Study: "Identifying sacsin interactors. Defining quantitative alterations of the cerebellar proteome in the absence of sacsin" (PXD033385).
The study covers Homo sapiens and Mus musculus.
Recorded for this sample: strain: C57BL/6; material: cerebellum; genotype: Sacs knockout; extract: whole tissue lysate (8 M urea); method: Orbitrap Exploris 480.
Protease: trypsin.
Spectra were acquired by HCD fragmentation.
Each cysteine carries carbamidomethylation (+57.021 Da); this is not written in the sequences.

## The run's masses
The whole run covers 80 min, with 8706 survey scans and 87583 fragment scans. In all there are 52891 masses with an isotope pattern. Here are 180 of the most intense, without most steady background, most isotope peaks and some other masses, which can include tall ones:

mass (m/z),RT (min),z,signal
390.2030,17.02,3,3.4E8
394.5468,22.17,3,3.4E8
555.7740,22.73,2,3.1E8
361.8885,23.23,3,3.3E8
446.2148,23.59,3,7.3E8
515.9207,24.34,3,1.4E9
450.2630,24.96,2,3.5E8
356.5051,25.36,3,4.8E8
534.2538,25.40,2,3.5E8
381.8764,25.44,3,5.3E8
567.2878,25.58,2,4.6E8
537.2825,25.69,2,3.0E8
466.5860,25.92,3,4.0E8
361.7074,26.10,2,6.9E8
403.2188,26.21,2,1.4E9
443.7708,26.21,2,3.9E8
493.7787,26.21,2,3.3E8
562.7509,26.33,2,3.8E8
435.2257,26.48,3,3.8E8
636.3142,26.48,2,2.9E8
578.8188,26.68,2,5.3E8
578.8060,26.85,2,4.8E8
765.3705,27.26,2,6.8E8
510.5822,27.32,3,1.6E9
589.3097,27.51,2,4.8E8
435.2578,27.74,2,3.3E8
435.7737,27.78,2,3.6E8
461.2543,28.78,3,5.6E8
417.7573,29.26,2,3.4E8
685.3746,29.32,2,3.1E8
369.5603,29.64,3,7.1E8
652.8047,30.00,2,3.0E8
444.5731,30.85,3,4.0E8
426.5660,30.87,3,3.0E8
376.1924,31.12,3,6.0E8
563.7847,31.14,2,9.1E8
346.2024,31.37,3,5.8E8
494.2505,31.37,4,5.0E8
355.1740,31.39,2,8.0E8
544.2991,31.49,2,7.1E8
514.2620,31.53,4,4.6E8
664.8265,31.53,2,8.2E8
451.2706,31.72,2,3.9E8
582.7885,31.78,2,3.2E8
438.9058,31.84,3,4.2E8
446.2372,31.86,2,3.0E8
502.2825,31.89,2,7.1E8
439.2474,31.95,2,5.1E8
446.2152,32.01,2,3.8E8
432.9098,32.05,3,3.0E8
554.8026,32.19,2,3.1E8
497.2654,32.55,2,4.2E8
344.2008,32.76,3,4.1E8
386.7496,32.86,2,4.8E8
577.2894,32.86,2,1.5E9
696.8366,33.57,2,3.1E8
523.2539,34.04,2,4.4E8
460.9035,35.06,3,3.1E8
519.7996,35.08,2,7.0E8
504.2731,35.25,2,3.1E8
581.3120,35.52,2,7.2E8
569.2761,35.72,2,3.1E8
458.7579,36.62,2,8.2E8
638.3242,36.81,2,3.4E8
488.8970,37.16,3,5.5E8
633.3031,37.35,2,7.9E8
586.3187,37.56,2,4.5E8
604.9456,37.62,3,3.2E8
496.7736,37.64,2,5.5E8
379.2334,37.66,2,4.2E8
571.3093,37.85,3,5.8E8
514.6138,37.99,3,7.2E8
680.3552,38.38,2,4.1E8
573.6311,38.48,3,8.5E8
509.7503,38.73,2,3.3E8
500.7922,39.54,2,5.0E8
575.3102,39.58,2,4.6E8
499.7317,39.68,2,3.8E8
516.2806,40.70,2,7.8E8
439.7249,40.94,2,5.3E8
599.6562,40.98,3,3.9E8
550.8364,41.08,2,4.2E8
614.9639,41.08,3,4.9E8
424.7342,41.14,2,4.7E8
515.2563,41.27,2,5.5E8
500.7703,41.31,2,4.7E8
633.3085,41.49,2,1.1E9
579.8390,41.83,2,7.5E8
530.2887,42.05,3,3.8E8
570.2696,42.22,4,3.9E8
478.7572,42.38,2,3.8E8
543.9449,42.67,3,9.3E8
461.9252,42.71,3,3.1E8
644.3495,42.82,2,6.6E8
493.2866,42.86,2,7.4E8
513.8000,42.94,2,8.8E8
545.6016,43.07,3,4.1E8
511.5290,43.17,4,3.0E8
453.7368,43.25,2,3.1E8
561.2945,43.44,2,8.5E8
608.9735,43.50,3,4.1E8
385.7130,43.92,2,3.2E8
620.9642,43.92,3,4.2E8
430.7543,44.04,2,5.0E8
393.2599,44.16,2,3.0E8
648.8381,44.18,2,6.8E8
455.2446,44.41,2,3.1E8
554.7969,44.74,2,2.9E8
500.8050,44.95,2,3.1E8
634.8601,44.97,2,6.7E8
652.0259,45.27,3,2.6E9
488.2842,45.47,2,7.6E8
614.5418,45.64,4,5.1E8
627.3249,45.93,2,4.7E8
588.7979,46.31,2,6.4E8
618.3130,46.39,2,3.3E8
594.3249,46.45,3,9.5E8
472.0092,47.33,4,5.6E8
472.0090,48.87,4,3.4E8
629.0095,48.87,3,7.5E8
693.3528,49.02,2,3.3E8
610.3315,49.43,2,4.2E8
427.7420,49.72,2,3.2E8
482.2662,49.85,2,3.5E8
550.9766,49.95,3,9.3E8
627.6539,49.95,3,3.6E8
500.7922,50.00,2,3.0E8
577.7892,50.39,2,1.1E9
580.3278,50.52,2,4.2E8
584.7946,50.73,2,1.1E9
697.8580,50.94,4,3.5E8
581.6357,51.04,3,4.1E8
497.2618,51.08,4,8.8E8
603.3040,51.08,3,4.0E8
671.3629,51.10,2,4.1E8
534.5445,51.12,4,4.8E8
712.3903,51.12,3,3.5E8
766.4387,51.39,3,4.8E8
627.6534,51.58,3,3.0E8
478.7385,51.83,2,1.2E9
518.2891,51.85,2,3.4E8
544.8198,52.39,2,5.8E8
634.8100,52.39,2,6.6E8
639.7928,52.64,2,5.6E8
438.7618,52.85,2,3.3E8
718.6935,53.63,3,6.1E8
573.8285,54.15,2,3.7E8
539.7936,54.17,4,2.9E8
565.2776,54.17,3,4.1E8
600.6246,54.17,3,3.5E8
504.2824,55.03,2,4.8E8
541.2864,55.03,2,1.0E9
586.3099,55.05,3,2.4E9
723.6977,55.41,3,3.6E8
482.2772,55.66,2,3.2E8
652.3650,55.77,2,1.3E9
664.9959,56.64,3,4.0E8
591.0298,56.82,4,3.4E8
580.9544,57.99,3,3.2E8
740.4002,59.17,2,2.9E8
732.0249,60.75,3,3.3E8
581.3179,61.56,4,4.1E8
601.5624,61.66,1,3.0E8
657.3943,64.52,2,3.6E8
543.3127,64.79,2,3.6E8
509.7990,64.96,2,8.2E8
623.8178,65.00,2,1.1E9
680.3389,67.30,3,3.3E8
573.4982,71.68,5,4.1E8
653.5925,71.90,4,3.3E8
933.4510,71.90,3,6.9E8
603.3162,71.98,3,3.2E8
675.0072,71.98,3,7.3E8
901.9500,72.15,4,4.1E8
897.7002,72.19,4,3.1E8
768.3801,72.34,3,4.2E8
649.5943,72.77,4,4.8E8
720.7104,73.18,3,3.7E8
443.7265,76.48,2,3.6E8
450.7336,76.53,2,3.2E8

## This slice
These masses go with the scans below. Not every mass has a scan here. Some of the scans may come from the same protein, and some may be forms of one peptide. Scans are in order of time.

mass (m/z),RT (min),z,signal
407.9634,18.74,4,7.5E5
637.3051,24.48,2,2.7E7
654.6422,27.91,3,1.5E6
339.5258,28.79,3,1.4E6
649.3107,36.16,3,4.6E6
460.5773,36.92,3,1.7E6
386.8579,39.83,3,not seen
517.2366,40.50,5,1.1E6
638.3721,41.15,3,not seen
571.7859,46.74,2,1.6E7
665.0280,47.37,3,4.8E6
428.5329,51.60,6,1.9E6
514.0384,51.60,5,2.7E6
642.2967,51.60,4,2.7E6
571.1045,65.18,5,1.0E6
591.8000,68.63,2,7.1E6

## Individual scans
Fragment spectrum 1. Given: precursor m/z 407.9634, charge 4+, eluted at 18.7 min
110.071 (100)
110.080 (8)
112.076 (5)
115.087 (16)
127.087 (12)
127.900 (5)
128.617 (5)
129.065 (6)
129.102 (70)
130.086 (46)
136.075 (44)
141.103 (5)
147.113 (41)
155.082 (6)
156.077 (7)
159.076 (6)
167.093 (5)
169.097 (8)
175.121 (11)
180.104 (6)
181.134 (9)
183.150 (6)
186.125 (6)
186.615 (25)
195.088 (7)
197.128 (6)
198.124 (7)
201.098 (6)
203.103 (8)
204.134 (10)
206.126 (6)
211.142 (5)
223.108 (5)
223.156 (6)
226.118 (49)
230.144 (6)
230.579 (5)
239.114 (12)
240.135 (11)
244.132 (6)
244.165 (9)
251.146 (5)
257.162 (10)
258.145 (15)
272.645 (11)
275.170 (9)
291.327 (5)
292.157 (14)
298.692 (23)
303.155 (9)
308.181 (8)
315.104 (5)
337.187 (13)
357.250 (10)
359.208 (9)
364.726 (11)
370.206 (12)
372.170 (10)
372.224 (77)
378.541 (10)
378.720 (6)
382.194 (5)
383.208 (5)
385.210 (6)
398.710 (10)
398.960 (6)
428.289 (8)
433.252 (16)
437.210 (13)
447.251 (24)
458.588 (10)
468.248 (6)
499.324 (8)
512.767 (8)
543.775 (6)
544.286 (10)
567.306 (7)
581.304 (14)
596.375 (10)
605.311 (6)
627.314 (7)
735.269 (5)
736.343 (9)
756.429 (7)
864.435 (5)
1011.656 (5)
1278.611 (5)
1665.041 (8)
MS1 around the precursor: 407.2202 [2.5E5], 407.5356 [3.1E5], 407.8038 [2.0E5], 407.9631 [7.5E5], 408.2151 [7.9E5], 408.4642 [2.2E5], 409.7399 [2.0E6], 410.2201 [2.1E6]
Best match: SRKGDVLHMHYTGK
Est. probability: 99%
From: Peptidyl-prolyl cis-trans isomerase FKBP2 (Fkbp2, P45878)
Fragment assignments:
110.071	imm(H)
129.102	y1-H2O
130.086	y1-NH3
136.075	imm(Y)
147.113	y1
186.125	y2-H2O
204.134	y2
206.126	b4-H2O(2+)
272.645	b5(2+)
303.155	y5(2+)
370.206	b7-NH3(2+)
378.720	b7(2+)
382.194	internal-LHM
385.210	internal-GDVL
437.210	y7(2+)
447.251	b8(2+)
468.248	y4
512.767	b9(2+)
544.286	b5
581.304	b10(2+)
605.311	y5
736.343	y6
756.429	b7
Likely also present: AKGPESGPAAPLK, 3+, precursor 408.23. Ions: b3 257.162, y3 357.250, y4 428.289, y5 499.324, y6 596.375

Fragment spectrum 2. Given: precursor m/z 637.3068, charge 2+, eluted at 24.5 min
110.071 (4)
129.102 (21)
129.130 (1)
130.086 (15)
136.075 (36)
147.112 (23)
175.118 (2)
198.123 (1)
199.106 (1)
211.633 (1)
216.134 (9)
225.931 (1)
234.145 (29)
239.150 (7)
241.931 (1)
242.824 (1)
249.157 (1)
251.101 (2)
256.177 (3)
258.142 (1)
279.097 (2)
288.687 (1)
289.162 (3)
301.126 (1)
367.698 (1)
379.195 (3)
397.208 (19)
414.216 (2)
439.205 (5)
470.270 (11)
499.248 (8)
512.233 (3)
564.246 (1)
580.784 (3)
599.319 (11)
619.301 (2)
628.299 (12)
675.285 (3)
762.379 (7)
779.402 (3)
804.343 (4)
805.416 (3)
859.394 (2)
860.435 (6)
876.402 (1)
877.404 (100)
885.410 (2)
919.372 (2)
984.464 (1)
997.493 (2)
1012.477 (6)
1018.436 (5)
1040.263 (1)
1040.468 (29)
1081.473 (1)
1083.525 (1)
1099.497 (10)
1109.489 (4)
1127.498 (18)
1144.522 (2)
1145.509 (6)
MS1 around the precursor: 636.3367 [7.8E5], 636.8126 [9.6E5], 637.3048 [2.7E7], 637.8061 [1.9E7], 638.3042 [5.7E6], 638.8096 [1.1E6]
Best match: VRVDEYDYSK
Est. probability: 99%
From: Succinate dehydrogenase [ubiquinone] flavoprotein subunit, mitochondrial (Sdha, Q8K2B3)
Fragment assignments:
129.102	y1-H2O
130.086	y1-NH3
136.075	imm(Y)
147.112	y1
216.134	y2-H2O
234.145	y2
239.150	b2-NH3
251.101	internal-YS
256.177	b2
279.097	internal-YD
379.195	y3-H2O
397.208	y3
439.205	b7(2+)
470.270	b4
512.233	y4
599.319	b5
628.299	prec-H2O(2+)
762.379	b6
804.343	y6
859.394	b7-H2O
877.404	b7
919.372	y7
1012.477	a8
1018.436	y8
1040.468	b8
1099.497	a9
1109.489	b9-H2O
1127.498	b9

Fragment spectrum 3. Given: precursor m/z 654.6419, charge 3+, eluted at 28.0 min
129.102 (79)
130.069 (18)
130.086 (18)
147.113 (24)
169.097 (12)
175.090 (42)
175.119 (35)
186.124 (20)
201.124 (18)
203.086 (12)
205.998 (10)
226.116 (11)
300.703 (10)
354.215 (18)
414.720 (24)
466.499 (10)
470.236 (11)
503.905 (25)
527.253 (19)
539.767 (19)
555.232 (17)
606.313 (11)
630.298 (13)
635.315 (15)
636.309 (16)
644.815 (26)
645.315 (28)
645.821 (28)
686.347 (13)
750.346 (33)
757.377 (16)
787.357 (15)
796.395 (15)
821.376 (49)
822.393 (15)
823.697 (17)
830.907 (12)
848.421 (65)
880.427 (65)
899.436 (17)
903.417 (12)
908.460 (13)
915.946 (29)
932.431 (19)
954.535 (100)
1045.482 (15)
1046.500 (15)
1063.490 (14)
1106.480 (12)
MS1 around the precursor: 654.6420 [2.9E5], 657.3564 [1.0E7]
Best match: MAPSRADGLGGQADLM(+15.99)AER
Est. probability: 90%
From: Synaptic vesicle glycoprotein 2B (Sv2b, Q8BG39)
Fragment assignments:
175.090	a2
175.119	y1
203.086	b2
635.315	y5
686.347	y6-CH4SO
750.346	y6
821.376	y7
848.421	y17-CH4SO(2+)
880.427	y17(2+)
899.436	b9
915.946	y18(2+)
932.431	y8-NH3
1045.482	y10-H2O
1063.490	y10

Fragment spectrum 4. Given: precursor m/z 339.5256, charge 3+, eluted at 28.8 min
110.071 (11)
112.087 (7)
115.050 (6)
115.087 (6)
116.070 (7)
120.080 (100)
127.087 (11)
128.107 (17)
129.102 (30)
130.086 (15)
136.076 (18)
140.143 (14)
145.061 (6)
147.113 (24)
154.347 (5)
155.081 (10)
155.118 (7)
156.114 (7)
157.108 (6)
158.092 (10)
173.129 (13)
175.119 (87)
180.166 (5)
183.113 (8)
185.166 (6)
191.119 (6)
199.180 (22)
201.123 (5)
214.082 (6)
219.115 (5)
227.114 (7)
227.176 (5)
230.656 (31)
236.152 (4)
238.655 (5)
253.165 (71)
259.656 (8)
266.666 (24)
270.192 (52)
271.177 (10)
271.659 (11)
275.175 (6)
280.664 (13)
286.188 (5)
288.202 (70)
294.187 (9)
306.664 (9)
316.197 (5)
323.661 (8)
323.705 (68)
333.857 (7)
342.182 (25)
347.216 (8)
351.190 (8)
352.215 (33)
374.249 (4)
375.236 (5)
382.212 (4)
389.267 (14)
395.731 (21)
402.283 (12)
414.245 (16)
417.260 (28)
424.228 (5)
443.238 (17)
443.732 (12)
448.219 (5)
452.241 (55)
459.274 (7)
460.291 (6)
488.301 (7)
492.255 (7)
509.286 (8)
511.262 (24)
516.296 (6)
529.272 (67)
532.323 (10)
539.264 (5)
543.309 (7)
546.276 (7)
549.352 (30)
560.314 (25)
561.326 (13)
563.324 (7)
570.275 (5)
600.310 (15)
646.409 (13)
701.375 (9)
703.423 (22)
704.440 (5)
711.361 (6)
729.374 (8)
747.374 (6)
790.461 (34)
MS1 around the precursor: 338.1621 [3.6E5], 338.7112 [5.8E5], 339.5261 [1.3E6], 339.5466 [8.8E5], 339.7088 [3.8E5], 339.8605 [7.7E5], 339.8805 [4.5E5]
Best match: LRFADGS(-18.01)IR
Est. probability: 50%
Other contenders: LRFAD(-18.01)GSIR, probability 35%
Same sequence; the site is what is uncertain.
From: Succinate dehydrogenase [ubiquinone] flavoprotein subunit, mitochondrial (Sdha, Q8K2B3)
Fragment assignments (best match):
112.087	imm(R-NH3)
120.080	imm(F)
127.087	b2-NH3(2+)
155.118	internal-S(-18.01)I-CO
157.108	y1-H2O
158.092	y1-NH3
175.119	y1
183.113	internal-S(-18.01)I
191.119	internal-FA-CO
219.115	internal-FA
253.165	b2-NH3
270.192	b2
271.177	y2-NH3
288.202	y2
389.267	a3
414.245	y4
417.260	b3
443.238	y8-H2O(2+)
443.732	y8-NH3(2+)
452.241	y8(2+)
488.301	b4
511.262	y5-H2O
529.272	y5
600.310	y6
701.375	a7
711.361	b7-H2O
729.374	b7
747.374	y7

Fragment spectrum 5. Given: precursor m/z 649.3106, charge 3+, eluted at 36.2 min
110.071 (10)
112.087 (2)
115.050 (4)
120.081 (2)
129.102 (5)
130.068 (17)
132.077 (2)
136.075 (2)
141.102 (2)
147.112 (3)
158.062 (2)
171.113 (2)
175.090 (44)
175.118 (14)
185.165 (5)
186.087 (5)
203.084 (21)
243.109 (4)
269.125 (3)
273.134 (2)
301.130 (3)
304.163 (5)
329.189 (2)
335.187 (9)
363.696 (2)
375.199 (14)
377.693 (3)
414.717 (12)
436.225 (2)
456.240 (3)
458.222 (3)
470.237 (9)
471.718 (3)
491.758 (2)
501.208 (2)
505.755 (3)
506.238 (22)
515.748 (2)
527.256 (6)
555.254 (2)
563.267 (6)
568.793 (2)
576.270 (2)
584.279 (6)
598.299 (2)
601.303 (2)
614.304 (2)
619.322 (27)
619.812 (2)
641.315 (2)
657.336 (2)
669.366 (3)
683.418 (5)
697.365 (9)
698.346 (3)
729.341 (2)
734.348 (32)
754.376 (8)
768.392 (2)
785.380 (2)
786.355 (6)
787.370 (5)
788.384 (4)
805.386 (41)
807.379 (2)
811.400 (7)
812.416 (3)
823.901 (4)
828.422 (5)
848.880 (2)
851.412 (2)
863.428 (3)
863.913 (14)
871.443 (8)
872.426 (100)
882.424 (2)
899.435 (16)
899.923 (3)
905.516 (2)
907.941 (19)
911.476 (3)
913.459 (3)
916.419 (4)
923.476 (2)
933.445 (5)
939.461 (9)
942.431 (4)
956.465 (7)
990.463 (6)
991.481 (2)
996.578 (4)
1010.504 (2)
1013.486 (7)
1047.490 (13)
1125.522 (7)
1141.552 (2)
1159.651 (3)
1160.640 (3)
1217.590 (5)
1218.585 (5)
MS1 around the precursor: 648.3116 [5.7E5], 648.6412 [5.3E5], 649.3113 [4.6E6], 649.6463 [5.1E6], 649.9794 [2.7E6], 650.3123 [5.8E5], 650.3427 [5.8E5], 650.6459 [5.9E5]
Compared with scan 3, this peptide measures about 15.99 Da lighter. The peaks in common include scan 3's b2, b9 and y1. Shifted by that mass, divided by the ion's charge: scan 3's y5 to 619.322, y6 to 734.348, y7 to 805.386, y10 to 1047.490, y17(2+) to 872.426.
Best match: MAPSRADGLGGQADLMAER
Est. probability: 99%
From: Synaptic vesicle glycoprotein 2B (Sv2b, Q8BG39)
Fragment assignments:
112.087	imm(R-NH3)
115.050	internal-GG
171.113	internal-GL
175.090	a2
175.118	y1
186.087	internal-GQ
203.084	b2
243.109	internal-GGQ
304.163	y2
375.199	y3
458.222	y8-H2O(2+)
506.238	y4
527.256	internal-PSRAD
584.279	internal-PSRADG
601.303	y5-H2O
614.304	b6
619.322	y5
729.341	b7
734.348	y6
786.355	b8
787.370	y7-H2O
805.386	y7
823.901	y16(2+)
863.428	y17-H2O(2+)
863.913	y17-NH3(2+)
871.443	a9
872.426	y17(2+)
882.424	b9-NH3
899.435	b9
907.941	y18(2+)
916.419	y8-NH3
933.445	y8
956.465	b10
990.463	y9
1013.486	b11
1047.490	y10
1141.552	b12
1217.590	y12
1218.585	y12 iso1

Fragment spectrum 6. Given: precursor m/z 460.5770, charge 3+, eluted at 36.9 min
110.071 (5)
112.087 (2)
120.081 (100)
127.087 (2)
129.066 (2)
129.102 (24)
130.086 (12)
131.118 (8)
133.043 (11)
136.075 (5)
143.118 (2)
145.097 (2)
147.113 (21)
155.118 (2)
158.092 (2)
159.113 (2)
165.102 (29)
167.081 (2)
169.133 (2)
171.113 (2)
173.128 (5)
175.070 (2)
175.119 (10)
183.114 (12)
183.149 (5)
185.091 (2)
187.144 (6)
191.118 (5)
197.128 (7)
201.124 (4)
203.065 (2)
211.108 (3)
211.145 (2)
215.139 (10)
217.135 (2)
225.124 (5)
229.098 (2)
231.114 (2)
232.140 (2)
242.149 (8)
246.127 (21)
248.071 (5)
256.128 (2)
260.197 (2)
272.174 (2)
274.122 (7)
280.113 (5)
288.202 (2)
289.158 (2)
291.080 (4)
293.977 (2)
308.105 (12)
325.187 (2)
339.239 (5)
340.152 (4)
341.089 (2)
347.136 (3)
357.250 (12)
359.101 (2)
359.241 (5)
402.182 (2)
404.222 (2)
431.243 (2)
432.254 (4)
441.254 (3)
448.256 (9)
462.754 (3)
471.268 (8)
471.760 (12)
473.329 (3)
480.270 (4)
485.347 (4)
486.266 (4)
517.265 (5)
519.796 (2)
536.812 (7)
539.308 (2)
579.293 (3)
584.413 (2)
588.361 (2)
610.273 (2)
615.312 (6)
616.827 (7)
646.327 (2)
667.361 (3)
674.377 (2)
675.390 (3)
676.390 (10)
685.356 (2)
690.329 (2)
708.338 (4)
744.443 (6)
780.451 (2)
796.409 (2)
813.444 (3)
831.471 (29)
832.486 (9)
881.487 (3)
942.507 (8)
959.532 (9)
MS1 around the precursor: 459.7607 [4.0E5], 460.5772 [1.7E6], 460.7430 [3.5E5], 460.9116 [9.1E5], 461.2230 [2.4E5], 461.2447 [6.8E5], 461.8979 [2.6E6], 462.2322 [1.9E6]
Best match: FCLQSCVKPLK
Est. probability: 99%
From: Glutaminase kidney isoform, mitochondrial (Gls, D3Z7P3)
Fragment assignments:
120.081	imm(F)
129.102	y1-H2O
130.086	y1-NH3
133.043	imm(C(cam))
147.113	y1
183.149	internal-PL-CO
211.145	internal-PL
242.149	internal-LQ
246.127	internal-CL-CO
248.071	internal-SC
260.197	y2
274.122	internal-CL
280.113	a2
308.105	b2
339.239	y3-H2O
347.136	internal-SCV
357.250	y3
402.182	internal-CLQ
471.268	y8-H2O(2+)
471.760	y8-NH3(2+)
480.270	y8(2+)
485.347	y4
536.812	y9(2+)
584.413	y5
616.827	y10(2+)
744.443	y6
831.471	y7
942.507	y8-NH3
959.532	y8

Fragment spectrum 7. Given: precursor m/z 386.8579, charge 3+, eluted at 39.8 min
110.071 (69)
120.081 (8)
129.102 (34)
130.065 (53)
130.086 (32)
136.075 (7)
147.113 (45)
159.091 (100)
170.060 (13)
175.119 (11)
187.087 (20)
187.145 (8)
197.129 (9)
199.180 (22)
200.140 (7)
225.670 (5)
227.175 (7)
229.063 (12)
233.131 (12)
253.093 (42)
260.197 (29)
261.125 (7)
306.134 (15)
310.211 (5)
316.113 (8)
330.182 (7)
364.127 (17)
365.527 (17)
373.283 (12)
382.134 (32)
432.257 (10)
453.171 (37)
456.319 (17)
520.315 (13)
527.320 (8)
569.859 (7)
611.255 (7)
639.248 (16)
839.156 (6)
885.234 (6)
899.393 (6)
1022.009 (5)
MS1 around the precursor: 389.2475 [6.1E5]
Best match: HDEAWM(+15.99)ILK
Est. probability: 99%
From: Synaptic vesicle glycoprotein 2B (Sv2b, Q8BG39) (or a close relative)
Fragment assignments:
110.071	imm(H)
129.102	y1-H2O
130.086	y1-NH3
147.113	y1
159.091	imm(W)
187.145	y3(2+)
199.180	internal-IL-CO
227.175	internal-IL
233.131	internal-M(+15.99)I-CO
253.093	b2
260.197	y2
261.125	internal-M(+15.99)I
316.113	internal-DEA
364.127	b3-H2O
365.527	prec-CH4SO(3+)
373.283	y3
382.134	b3
453.171	b4
456.319	y4-CH4SO
520.315	y4
611.255	a5
639.248	b5

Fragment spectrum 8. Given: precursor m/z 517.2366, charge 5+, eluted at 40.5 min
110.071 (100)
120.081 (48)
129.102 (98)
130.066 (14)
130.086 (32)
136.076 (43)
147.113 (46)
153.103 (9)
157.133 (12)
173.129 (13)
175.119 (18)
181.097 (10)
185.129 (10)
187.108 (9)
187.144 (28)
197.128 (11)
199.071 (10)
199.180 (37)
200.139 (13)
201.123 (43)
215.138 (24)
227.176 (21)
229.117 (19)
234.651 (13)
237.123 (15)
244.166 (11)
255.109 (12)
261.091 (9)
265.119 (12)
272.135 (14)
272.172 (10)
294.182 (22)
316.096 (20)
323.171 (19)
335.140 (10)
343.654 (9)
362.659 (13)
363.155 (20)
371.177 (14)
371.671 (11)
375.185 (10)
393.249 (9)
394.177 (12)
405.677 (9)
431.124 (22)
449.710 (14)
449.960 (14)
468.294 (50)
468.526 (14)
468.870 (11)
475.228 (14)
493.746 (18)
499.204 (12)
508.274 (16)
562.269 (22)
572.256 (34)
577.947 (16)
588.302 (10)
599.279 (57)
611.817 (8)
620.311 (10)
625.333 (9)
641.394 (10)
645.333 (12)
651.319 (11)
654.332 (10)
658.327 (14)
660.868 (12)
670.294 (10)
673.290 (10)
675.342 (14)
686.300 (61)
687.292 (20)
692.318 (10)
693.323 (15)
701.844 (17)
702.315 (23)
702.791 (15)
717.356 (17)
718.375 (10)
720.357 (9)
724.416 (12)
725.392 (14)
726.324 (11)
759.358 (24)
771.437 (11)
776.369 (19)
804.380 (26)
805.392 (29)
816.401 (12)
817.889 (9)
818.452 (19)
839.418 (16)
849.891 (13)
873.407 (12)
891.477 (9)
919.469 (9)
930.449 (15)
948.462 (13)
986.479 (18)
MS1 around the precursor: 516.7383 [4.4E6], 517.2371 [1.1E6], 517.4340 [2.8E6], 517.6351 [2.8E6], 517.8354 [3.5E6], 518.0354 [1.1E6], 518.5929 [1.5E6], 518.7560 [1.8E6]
Best match: DRWNNTPM(+15.99)DEALHFGHHDVFK
Est. probability: 99%
From: Glutaminase kidney isoform, mitochondrial (Gls, D3Z7P3)
Fragment assignments:
110.071	imm(H)
120.081	imm(F)
129.102	y1-H2O
130.086	y1-NH3
147.113	y1
197.128	y3(2+)
255.109	b2-NH3
272.135	b2
294.182	y2
323.171	y5(2+)
335.140	b5-NH3(2+)
343.654	b5(2+)
375.185	y9(3+)
393.249	y3
394.177	b6(2+)
493.746	y8(2+)
508.274	y4
562.269	y9(2+)
572.256	b4
599.279	y15(3+)
645.333	y5
654.332	y11(2+)
686.300	b5
776.369	y13(2+)
817.889	y14-CH4SO(2+)
839.418	y7
849.891	y14(2+)
986.479	y8

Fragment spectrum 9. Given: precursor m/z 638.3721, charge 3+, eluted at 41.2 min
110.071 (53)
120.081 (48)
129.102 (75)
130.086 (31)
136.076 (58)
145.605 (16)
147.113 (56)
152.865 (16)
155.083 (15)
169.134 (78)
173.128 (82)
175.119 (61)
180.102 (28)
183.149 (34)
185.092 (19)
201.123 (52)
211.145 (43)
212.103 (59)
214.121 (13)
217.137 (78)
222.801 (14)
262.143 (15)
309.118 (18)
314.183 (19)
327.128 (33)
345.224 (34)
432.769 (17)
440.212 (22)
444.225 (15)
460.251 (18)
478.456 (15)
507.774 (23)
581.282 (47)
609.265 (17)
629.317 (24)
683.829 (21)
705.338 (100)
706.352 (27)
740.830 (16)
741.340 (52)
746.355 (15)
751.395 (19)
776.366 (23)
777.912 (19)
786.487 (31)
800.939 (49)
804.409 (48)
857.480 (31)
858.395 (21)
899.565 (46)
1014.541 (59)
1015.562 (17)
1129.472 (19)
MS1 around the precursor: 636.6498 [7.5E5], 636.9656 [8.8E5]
Best match: KRISSLTLPIVPSSEASK
Est. probability: 90%
From: Gamma-aminobutyric acid receptor subunit alpha-6 (Gabra6, P16305)
Fragment assignments:
129.102	y1-H2O
130.086	y1-NH3
147.113	y1
507.774	y10(2+)
705.338	y7
786.487	b7
804.409	y8
899.565	b8
1014.541	y10

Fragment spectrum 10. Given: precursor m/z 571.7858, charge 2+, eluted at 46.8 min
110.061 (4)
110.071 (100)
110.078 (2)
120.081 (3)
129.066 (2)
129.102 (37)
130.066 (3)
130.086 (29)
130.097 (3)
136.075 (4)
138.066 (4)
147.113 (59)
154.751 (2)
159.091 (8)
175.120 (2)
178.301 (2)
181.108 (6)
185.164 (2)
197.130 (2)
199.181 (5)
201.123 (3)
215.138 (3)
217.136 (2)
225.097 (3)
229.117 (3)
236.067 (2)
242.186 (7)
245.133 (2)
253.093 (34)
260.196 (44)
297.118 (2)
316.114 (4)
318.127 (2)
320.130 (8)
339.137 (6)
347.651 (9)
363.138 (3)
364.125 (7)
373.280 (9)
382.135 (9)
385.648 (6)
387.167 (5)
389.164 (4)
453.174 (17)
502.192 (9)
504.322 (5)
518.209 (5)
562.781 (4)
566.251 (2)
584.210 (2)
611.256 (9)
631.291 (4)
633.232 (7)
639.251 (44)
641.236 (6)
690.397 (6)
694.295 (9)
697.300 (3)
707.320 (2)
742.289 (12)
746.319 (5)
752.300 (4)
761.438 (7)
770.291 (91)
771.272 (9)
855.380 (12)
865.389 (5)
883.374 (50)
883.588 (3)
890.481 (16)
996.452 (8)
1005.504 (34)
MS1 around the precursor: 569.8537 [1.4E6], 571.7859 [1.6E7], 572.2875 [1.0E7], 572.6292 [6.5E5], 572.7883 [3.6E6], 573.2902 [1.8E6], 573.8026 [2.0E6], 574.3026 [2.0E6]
Compared with scan 7, the neutral mass is about 15.99 Da lighter. Recurring here: scan 7's b2, b3, b4, b5, y1, y2 and y3. Moved by the same mass: that scan's y4 to 504.322.
Best match: HDEAWMILK
Est. probability: 99%
From: Synaptic vesicle glycoprotein 2B (Sv2b, Q8BG39) (or a close relative)
Fragment assignments:
110.071	imm(H)
129.102	y1-H2O
130.086	y1-NH3
147.113	y1
159.091	imm(W)
217.136	internal-MI-CO
225.097	a2
242.186	y2-H2O
245.133	internal-MI
253.093	b2
260.196	y2
316.114	internal-DEA
318.127	internal-WM
320.130	b5(2+)
364.125	b3-H2O
373.280	y3
382.135	b3
385.648	b6(2+)
387.167	internal-EAW
389.164	internal-AWM
453.174	b4
502.192	internal-DEAW
504.322	y4
518.209	internal-EAWM
562.781	prec-H2O(2+)
611.256	a5
639.251	b5
690.397	y5
761.438	y6
770.291	b6
855.380	a7
883.374	b7
890.481	y7
996.452	b8
1005.504	y8

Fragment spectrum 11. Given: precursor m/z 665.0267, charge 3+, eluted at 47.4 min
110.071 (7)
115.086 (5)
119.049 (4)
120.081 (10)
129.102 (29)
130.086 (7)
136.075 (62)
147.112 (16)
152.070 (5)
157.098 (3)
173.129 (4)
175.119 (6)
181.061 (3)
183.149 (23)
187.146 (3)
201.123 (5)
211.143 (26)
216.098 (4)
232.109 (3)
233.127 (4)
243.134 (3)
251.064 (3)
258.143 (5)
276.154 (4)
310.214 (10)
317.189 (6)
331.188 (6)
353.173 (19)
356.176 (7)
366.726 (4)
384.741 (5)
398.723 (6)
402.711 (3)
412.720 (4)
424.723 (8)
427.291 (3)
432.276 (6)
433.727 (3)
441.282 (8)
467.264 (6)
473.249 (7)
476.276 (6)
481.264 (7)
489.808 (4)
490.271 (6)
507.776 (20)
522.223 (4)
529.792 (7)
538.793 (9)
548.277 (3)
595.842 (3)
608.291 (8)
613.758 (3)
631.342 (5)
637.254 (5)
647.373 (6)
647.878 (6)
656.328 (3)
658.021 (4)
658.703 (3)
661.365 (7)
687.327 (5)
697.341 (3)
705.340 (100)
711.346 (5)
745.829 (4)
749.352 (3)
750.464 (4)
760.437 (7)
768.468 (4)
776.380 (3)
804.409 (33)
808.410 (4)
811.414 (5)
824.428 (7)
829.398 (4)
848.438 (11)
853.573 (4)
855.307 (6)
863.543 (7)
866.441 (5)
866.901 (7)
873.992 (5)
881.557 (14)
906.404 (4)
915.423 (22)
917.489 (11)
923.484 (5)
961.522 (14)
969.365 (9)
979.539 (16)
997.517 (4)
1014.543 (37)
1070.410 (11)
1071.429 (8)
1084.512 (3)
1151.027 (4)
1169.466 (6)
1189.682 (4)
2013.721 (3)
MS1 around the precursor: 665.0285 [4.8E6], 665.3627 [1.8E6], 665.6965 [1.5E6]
Best match: KRISS(+79.97)LTLPIVPSSEASK
Est. probability: 45%
Other contenders: KRIS(+79.97)SLTLPIVPSSEASK, probability 40%
Same sequence; the site is what is uncertain.
From: Gamma-aminobutyric acid receptor subunit alpha-6 (Gabra6, P16305)
Fragment assignments (best match):
129.102	y1-H2O
130.086	y1-NH3
147.112	y1
173.129	internal-IS-CO
183.149	internal-LP-CO
201.123	internal-IS
211.143	internal-LP
310.214	internal-PIV
353.173	y7(2+)
384.741	b7-H3PO4(2+)
402.711	y8(2+)
424.723	b7-H2O(2+)
433.727	b7(2+)
441.282	b8-H3PO4(2+)
481.264	b8-H2O(2+)
489.808	b9-H3PO4(2+)
490.271	b8(2+)
507.776	y10(2+)
529.792	b9-H2O(2+)
538.793	b9(2+)
608.291	y6
687.327	y7-H2O
705.340	y7
768.468	b7-H3PO4
804.409	y8
848.438	b7-H2O
866.441	b7
881.557	b8-H3PO4
917.489	y9
961.522	b8-H2O
979.539	b8
997.517	y10-NH3
1014.543	y10
1189.682	b10

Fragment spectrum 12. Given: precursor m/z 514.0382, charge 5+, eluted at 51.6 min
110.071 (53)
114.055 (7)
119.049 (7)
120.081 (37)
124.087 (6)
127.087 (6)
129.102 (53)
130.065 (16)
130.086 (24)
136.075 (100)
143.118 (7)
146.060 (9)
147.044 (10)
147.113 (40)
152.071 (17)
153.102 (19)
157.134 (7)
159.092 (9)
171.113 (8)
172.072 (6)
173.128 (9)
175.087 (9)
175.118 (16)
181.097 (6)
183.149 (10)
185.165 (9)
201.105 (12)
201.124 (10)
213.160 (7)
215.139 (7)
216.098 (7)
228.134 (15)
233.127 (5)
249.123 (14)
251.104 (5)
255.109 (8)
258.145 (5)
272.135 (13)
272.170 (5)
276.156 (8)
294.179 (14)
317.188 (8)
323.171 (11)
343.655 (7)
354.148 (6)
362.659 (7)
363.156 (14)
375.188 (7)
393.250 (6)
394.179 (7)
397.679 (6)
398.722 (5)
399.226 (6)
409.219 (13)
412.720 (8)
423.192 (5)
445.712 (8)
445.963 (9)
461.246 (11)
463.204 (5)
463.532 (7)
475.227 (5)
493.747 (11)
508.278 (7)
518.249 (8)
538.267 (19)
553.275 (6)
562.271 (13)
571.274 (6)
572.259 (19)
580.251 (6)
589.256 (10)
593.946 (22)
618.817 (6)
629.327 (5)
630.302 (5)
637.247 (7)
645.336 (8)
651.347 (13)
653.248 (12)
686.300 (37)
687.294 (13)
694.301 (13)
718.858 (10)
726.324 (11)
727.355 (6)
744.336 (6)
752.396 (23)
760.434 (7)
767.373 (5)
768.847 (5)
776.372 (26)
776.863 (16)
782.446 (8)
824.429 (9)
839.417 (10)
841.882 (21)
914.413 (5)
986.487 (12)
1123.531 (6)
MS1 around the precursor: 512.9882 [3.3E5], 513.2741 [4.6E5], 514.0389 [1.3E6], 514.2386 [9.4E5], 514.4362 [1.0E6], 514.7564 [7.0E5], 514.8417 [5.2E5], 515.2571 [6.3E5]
Against scan 8, the neutral mass is about 15.99 Da lighter. The peaks in common include that scan's y5, y5(2+), y7, y8, y8(2+), y9(2+), y9(3+) and y13(2+). Shifted by that mass, divided by the ion's charge: scan 8's y14(2+) to 841.882, y15(3+) to 593.946.
Best match: DRWNNTPMDEALHFGHHDVFK
Est. probability: 99%
From: Glutaminase kidney isoform, mitochondrial (Gls, D3Z7P3)
Fragment assignments:
110.071	imm(H)
120.081	imm(F)
129.102	y1-H2O
130.086	y1-NH3
147.113	y1
159.092	imm(W)
255.109	b2-NH3
272.135	b2
294.179	y2
323.171	y5(2+)
343.655	b5(2+)
375.188	y9(3+)
393.250	y3
394.179	b6(2+)
493.747	y8(2+)
508.278	y4
553.275	y9-H2O(2+)
562.271	y9(2+)
571.274	internal-RWNN
572.259	b4
593.946	y15(3+)
618.817	y10(2+)
645.336	y5
686.300	b5
718.858	y12(2+)
767.373	y13-H2O(2+)
776.372	y13(2+)
839.417	y7
841.882	y14(2+)
986.487	y8
Likely also present: EFTLEFSR, 2+, precursor 514.76. Ions: y1 175.118, y3 409.219, y4 538.267, y5 651.347, y6 752.396

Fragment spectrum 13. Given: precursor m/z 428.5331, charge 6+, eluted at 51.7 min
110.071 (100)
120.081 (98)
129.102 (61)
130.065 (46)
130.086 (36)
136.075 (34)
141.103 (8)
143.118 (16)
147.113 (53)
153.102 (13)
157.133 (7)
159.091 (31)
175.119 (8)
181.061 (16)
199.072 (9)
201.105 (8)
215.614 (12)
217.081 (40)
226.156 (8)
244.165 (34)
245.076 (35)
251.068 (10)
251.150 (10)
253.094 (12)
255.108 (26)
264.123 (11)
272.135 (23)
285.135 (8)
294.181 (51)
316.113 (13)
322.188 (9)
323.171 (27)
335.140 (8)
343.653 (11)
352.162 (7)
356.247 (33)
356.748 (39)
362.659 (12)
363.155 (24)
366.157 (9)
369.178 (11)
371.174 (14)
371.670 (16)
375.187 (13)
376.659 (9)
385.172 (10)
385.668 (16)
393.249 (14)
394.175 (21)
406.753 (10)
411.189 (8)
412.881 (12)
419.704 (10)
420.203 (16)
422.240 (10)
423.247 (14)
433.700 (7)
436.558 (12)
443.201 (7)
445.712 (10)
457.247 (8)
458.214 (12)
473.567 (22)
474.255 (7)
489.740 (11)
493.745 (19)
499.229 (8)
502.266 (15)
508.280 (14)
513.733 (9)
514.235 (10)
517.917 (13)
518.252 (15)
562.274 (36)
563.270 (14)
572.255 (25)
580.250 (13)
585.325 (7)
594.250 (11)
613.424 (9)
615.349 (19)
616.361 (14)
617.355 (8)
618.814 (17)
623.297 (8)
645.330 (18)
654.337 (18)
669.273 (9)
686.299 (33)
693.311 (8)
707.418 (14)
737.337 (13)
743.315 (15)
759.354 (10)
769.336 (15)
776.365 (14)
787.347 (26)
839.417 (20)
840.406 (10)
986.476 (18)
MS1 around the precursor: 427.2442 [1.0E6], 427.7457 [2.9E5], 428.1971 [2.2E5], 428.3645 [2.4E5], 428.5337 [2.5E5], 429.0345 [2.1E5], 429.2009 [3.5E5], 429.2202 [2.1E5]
The same neutral mass as scan 12, in a different charge state and at about the same time. Shared peaks include scan 12's y5(2+), y7, y8, y8(2+), y9(2+), y9(3+), y10(2+) and y13(2+).
Best match: DRWNNTPMDEALHFGHHDVFK
Est. probability: 99%
From: Glutaminase kidney isoform, mitochondrial (Gls, D3Z7P3)
Fragment assignments:
110.071	imm(H)
120.081	imm(F)
129.102	y1-H2O
130.086	y1-NH3
147.113	y1
159.091	imm(W)
217.081	internal-DE-CO
245.076	internal-DE
251.150	internal-LH
253.094	internal-HD
255.108	b2-NH3
272.135	b2
285.135	internal-HF
294.181	y2
316.113	internal-DEA
322.188	internal-ALH
323.171	y5(2+)
335.140	b5-NH3(2+)
343.653	b5(2+)
352.162	internal-HDV
375.187	y9(3+)
385.172	b6-H2O(2+)
385.668	b6-NH3(2+)
393.249	y3
394.175	b6(2+)
412.881	y10(3+)
433.700	b7-H2O(2+)
436.558	y11(3+)
458.214	b3
493.745	y8(2+)
499.229	internal-HDVF
508.280	y4
517.917	y13(3+)
518.252	y13(3+) iso1
562.274	y9(2+)
572.255	b4
618.814	y10(2+)
645.330	y5
654.337	y11(2+)
669.273	b5-NH3
686.299	b5
759.354	a6
769.336	b6-H2O
776.365	y13(2+)
787.347	b6
839.417	y7
986.476	y8

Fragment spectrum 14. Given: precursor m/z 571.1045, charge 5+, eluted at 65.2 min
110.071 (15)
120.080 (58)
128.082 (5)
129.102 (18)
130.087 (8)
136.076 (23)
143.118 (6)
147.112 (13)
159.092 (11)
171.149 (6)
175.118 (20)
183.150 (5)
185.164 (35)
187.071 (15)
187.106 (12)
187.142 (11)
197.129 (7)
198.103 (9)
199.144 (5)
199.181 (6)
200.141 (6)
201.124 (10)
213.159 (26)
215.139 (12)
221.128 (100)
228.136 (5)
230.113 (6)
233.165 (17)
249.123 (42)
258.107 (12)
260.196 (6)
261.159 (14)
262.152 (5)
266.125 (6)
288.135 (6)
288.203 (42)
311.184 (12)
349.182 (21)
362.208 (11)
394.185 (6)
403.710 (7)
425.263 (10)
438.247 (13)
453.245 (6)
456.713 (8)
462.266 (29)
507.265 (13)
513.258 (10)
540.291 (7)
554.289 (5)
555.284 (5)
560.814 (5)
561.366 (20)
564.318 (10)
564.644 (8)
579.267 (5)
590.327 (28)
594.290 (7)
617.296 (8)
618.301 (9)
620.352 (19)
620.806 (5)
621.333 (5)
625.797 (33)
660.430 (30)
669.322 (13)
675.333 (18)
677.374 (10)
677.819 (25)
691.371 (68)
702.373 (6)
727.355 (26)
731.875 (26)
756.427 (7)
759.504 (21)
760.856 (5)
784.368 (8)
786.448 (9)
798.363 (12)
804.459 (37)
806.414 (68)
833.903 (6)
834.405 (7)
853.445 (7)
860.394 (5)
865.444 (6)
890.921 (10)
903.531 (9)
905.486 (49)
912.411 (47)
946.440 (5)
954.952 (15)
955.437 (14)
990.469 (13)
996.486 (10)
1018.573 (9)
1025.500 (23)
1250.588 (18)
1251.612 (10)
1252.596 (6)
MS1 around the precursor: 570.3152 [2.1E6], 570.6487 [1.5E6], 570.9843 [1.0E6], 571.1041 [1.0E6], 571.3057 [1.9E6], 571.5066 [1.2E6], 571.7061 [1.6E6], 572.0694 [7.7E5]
Best match: LFLNEDDKPHNPM(+15.99)VNAGAIVVTSLIK
Est. probability: 90%
From: Glutaminase kidney isoform, mitochondrial (Gls, D3Z7P3)
Fragment assignments:
110.071	imm(H)
120.080	imm(F)
129.102	y1-H2O
130.087	y1-NH3
147.112	y1
187.142	y3(2+)
233.165	a2
260.196	y2
261.159	b2
561.366	y5
594.290	b15(3+)
660.430	y6
756.427	y15-NH3(2+)
759.504	y7
784.368	b13(2+)
833.903	b14(2+)
834.405	b14(2+) iso1
890.921	b15(2+)
946.440	b17-NH3(2+)
954.952	b17(2+)
990.469	b18(2+)
Likely also present: HQQLLGEVLTQLSSR, 3+, precursor 570.31. Ions: y1 175.118, y2 262.152, b2 266.125, y3 349.182, b3 394.185, y4 462.266, b4 507.265, y5 590.327, b5 620.352, b6 677.374, y6 691.371, y7 804.459, b7 806.414, y8 903.531, b8 905.486, b9 1018.573

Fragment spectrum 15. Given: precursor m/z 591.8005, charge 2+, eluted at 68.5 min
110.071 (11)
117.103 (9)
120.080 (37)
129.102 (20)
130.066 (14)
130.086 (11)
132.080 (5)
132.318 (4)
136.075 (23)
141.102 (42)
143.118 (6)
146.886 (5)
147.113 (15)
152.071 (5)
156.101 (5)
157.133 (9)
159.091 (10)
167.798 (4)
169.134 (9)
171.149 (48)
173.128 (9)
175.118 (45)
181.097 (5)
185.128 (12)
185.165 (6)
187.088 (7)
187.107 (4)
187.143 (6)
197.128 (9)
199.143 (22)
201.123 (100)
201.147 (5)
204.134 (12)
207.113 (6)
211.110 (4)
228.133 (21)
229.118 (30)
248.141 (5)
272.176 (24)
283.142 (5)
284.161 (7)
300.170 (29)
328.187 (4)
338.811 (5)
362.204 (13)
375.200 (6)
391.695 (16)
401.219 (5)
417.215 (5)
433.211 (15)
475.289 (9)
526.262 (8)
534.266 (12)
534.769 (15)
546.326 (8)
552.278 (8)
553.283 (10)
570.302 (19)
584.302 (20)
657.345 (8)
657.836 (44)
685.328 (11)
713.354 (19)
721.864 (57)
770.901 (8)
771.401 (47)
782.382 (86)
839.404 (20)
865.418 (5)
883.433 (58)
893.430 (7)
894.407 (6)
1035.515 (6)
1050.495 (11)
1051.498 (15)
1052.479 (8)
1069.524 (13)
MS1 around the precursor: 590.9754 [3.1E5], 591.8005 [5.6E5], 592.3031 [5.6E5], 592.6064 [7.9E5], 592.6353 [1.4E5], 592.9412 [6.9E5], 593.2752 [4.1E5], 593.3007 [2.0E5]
Best match: IWTPDTFFR
Est. probability: 99%
From: Gamma-aminobutyric acid receptor subunit alpha-6 (Gabra6, P16305)
Fragment assignments:
120.080	imm(F)
159.091	imm(W)
175.118	y1
272.176	a2
300.170	b2
391.695	y6(2+)
401.219	b3
433.211	y7-H2O(2+)
553.283	y4-NH3
570.302	y4
685.328	y5
782.382	y6
865.418	y7-H2O
883.433	y7
1051.498	y8-H2O
1052.479	y8-NH3

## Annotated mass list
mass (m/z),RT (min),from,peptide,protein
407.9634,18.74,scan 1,SRKGDVLHMHYTGK,Fkbp2
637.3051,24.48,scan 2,VRVDEYDYSK,Sdha
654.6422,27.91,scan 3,MAPSRADGLGGQADLM(+15.99)AER,Sv2b
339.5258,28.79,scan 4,LRFADGS(-18.01)IR (site uncertain),Sdha
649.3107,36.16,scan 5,MAPSRADGLGGQADLMAER,Sv2b
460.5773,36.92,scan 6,FCLQSCVKPLK,Gls
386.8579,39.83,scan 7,HDEAWM(+15.99)ILK,Sv2b (or a close relative)
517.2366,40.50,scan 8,DRWNNTPM(+15.99)DEALHFGHHDVFK,Gls
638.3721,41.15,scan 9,KRISSLTLPIVPSSEASK,Gabra6
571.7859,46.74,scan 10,HDEAWMILK,Sv2b (or a close relative)
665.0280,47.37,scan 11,KRISS(+79.97)LTLPIVPSSEASK (site uncertain),Gabra6
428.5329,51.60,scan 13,DRWNNTPMDEALHFGHHDVFK,Gls
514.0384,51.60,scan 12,DRWNNTPMDEALHFGHHDVFK,Gls
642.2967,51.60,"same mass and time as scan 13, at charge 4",DRWNNTPMDEALHFGHHDVFK,Gls
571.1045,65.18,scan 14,LFLNEDDKPHNPM(+15.99)VNAGAIVVTSLIK,Gls
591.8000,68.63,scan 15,IWTPDTFFR,Gabra6

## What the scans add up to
- Scans 2 and 4: 2 peptides of Succinate dehydrogenase [ubiquinone] flavoprotein subunit, mitochondrial (Sdha, Q8K2B3). These scans cover residues 499-507 and 599-608 of its 664 residues.
- Scans 3, 5, 7 and 10: 2 peptides of Synaptic vesicle glycoprotein 2B (Sv2b, Q8BG39). These scans cover residues 66-84 and 310-318 of its 683 residues. 1 of the peptides could also come from a close relative.
- Scans 6, 8, 12, 13 and 14: 3 peptides of Glutaminase kidney isoform, mitochondrial (Gls, D3Z7P3). These scans cover residues 287-297, 326-351 and 622-642 of its 674 residues.
- Scans 9, 11 and 15: 2 peptides of Gamma-aminobutyric acid receptor subunit alpha-6 (Gabra6, P16305). These scans cover residues 111-119 and 372-389 of its 453 residues.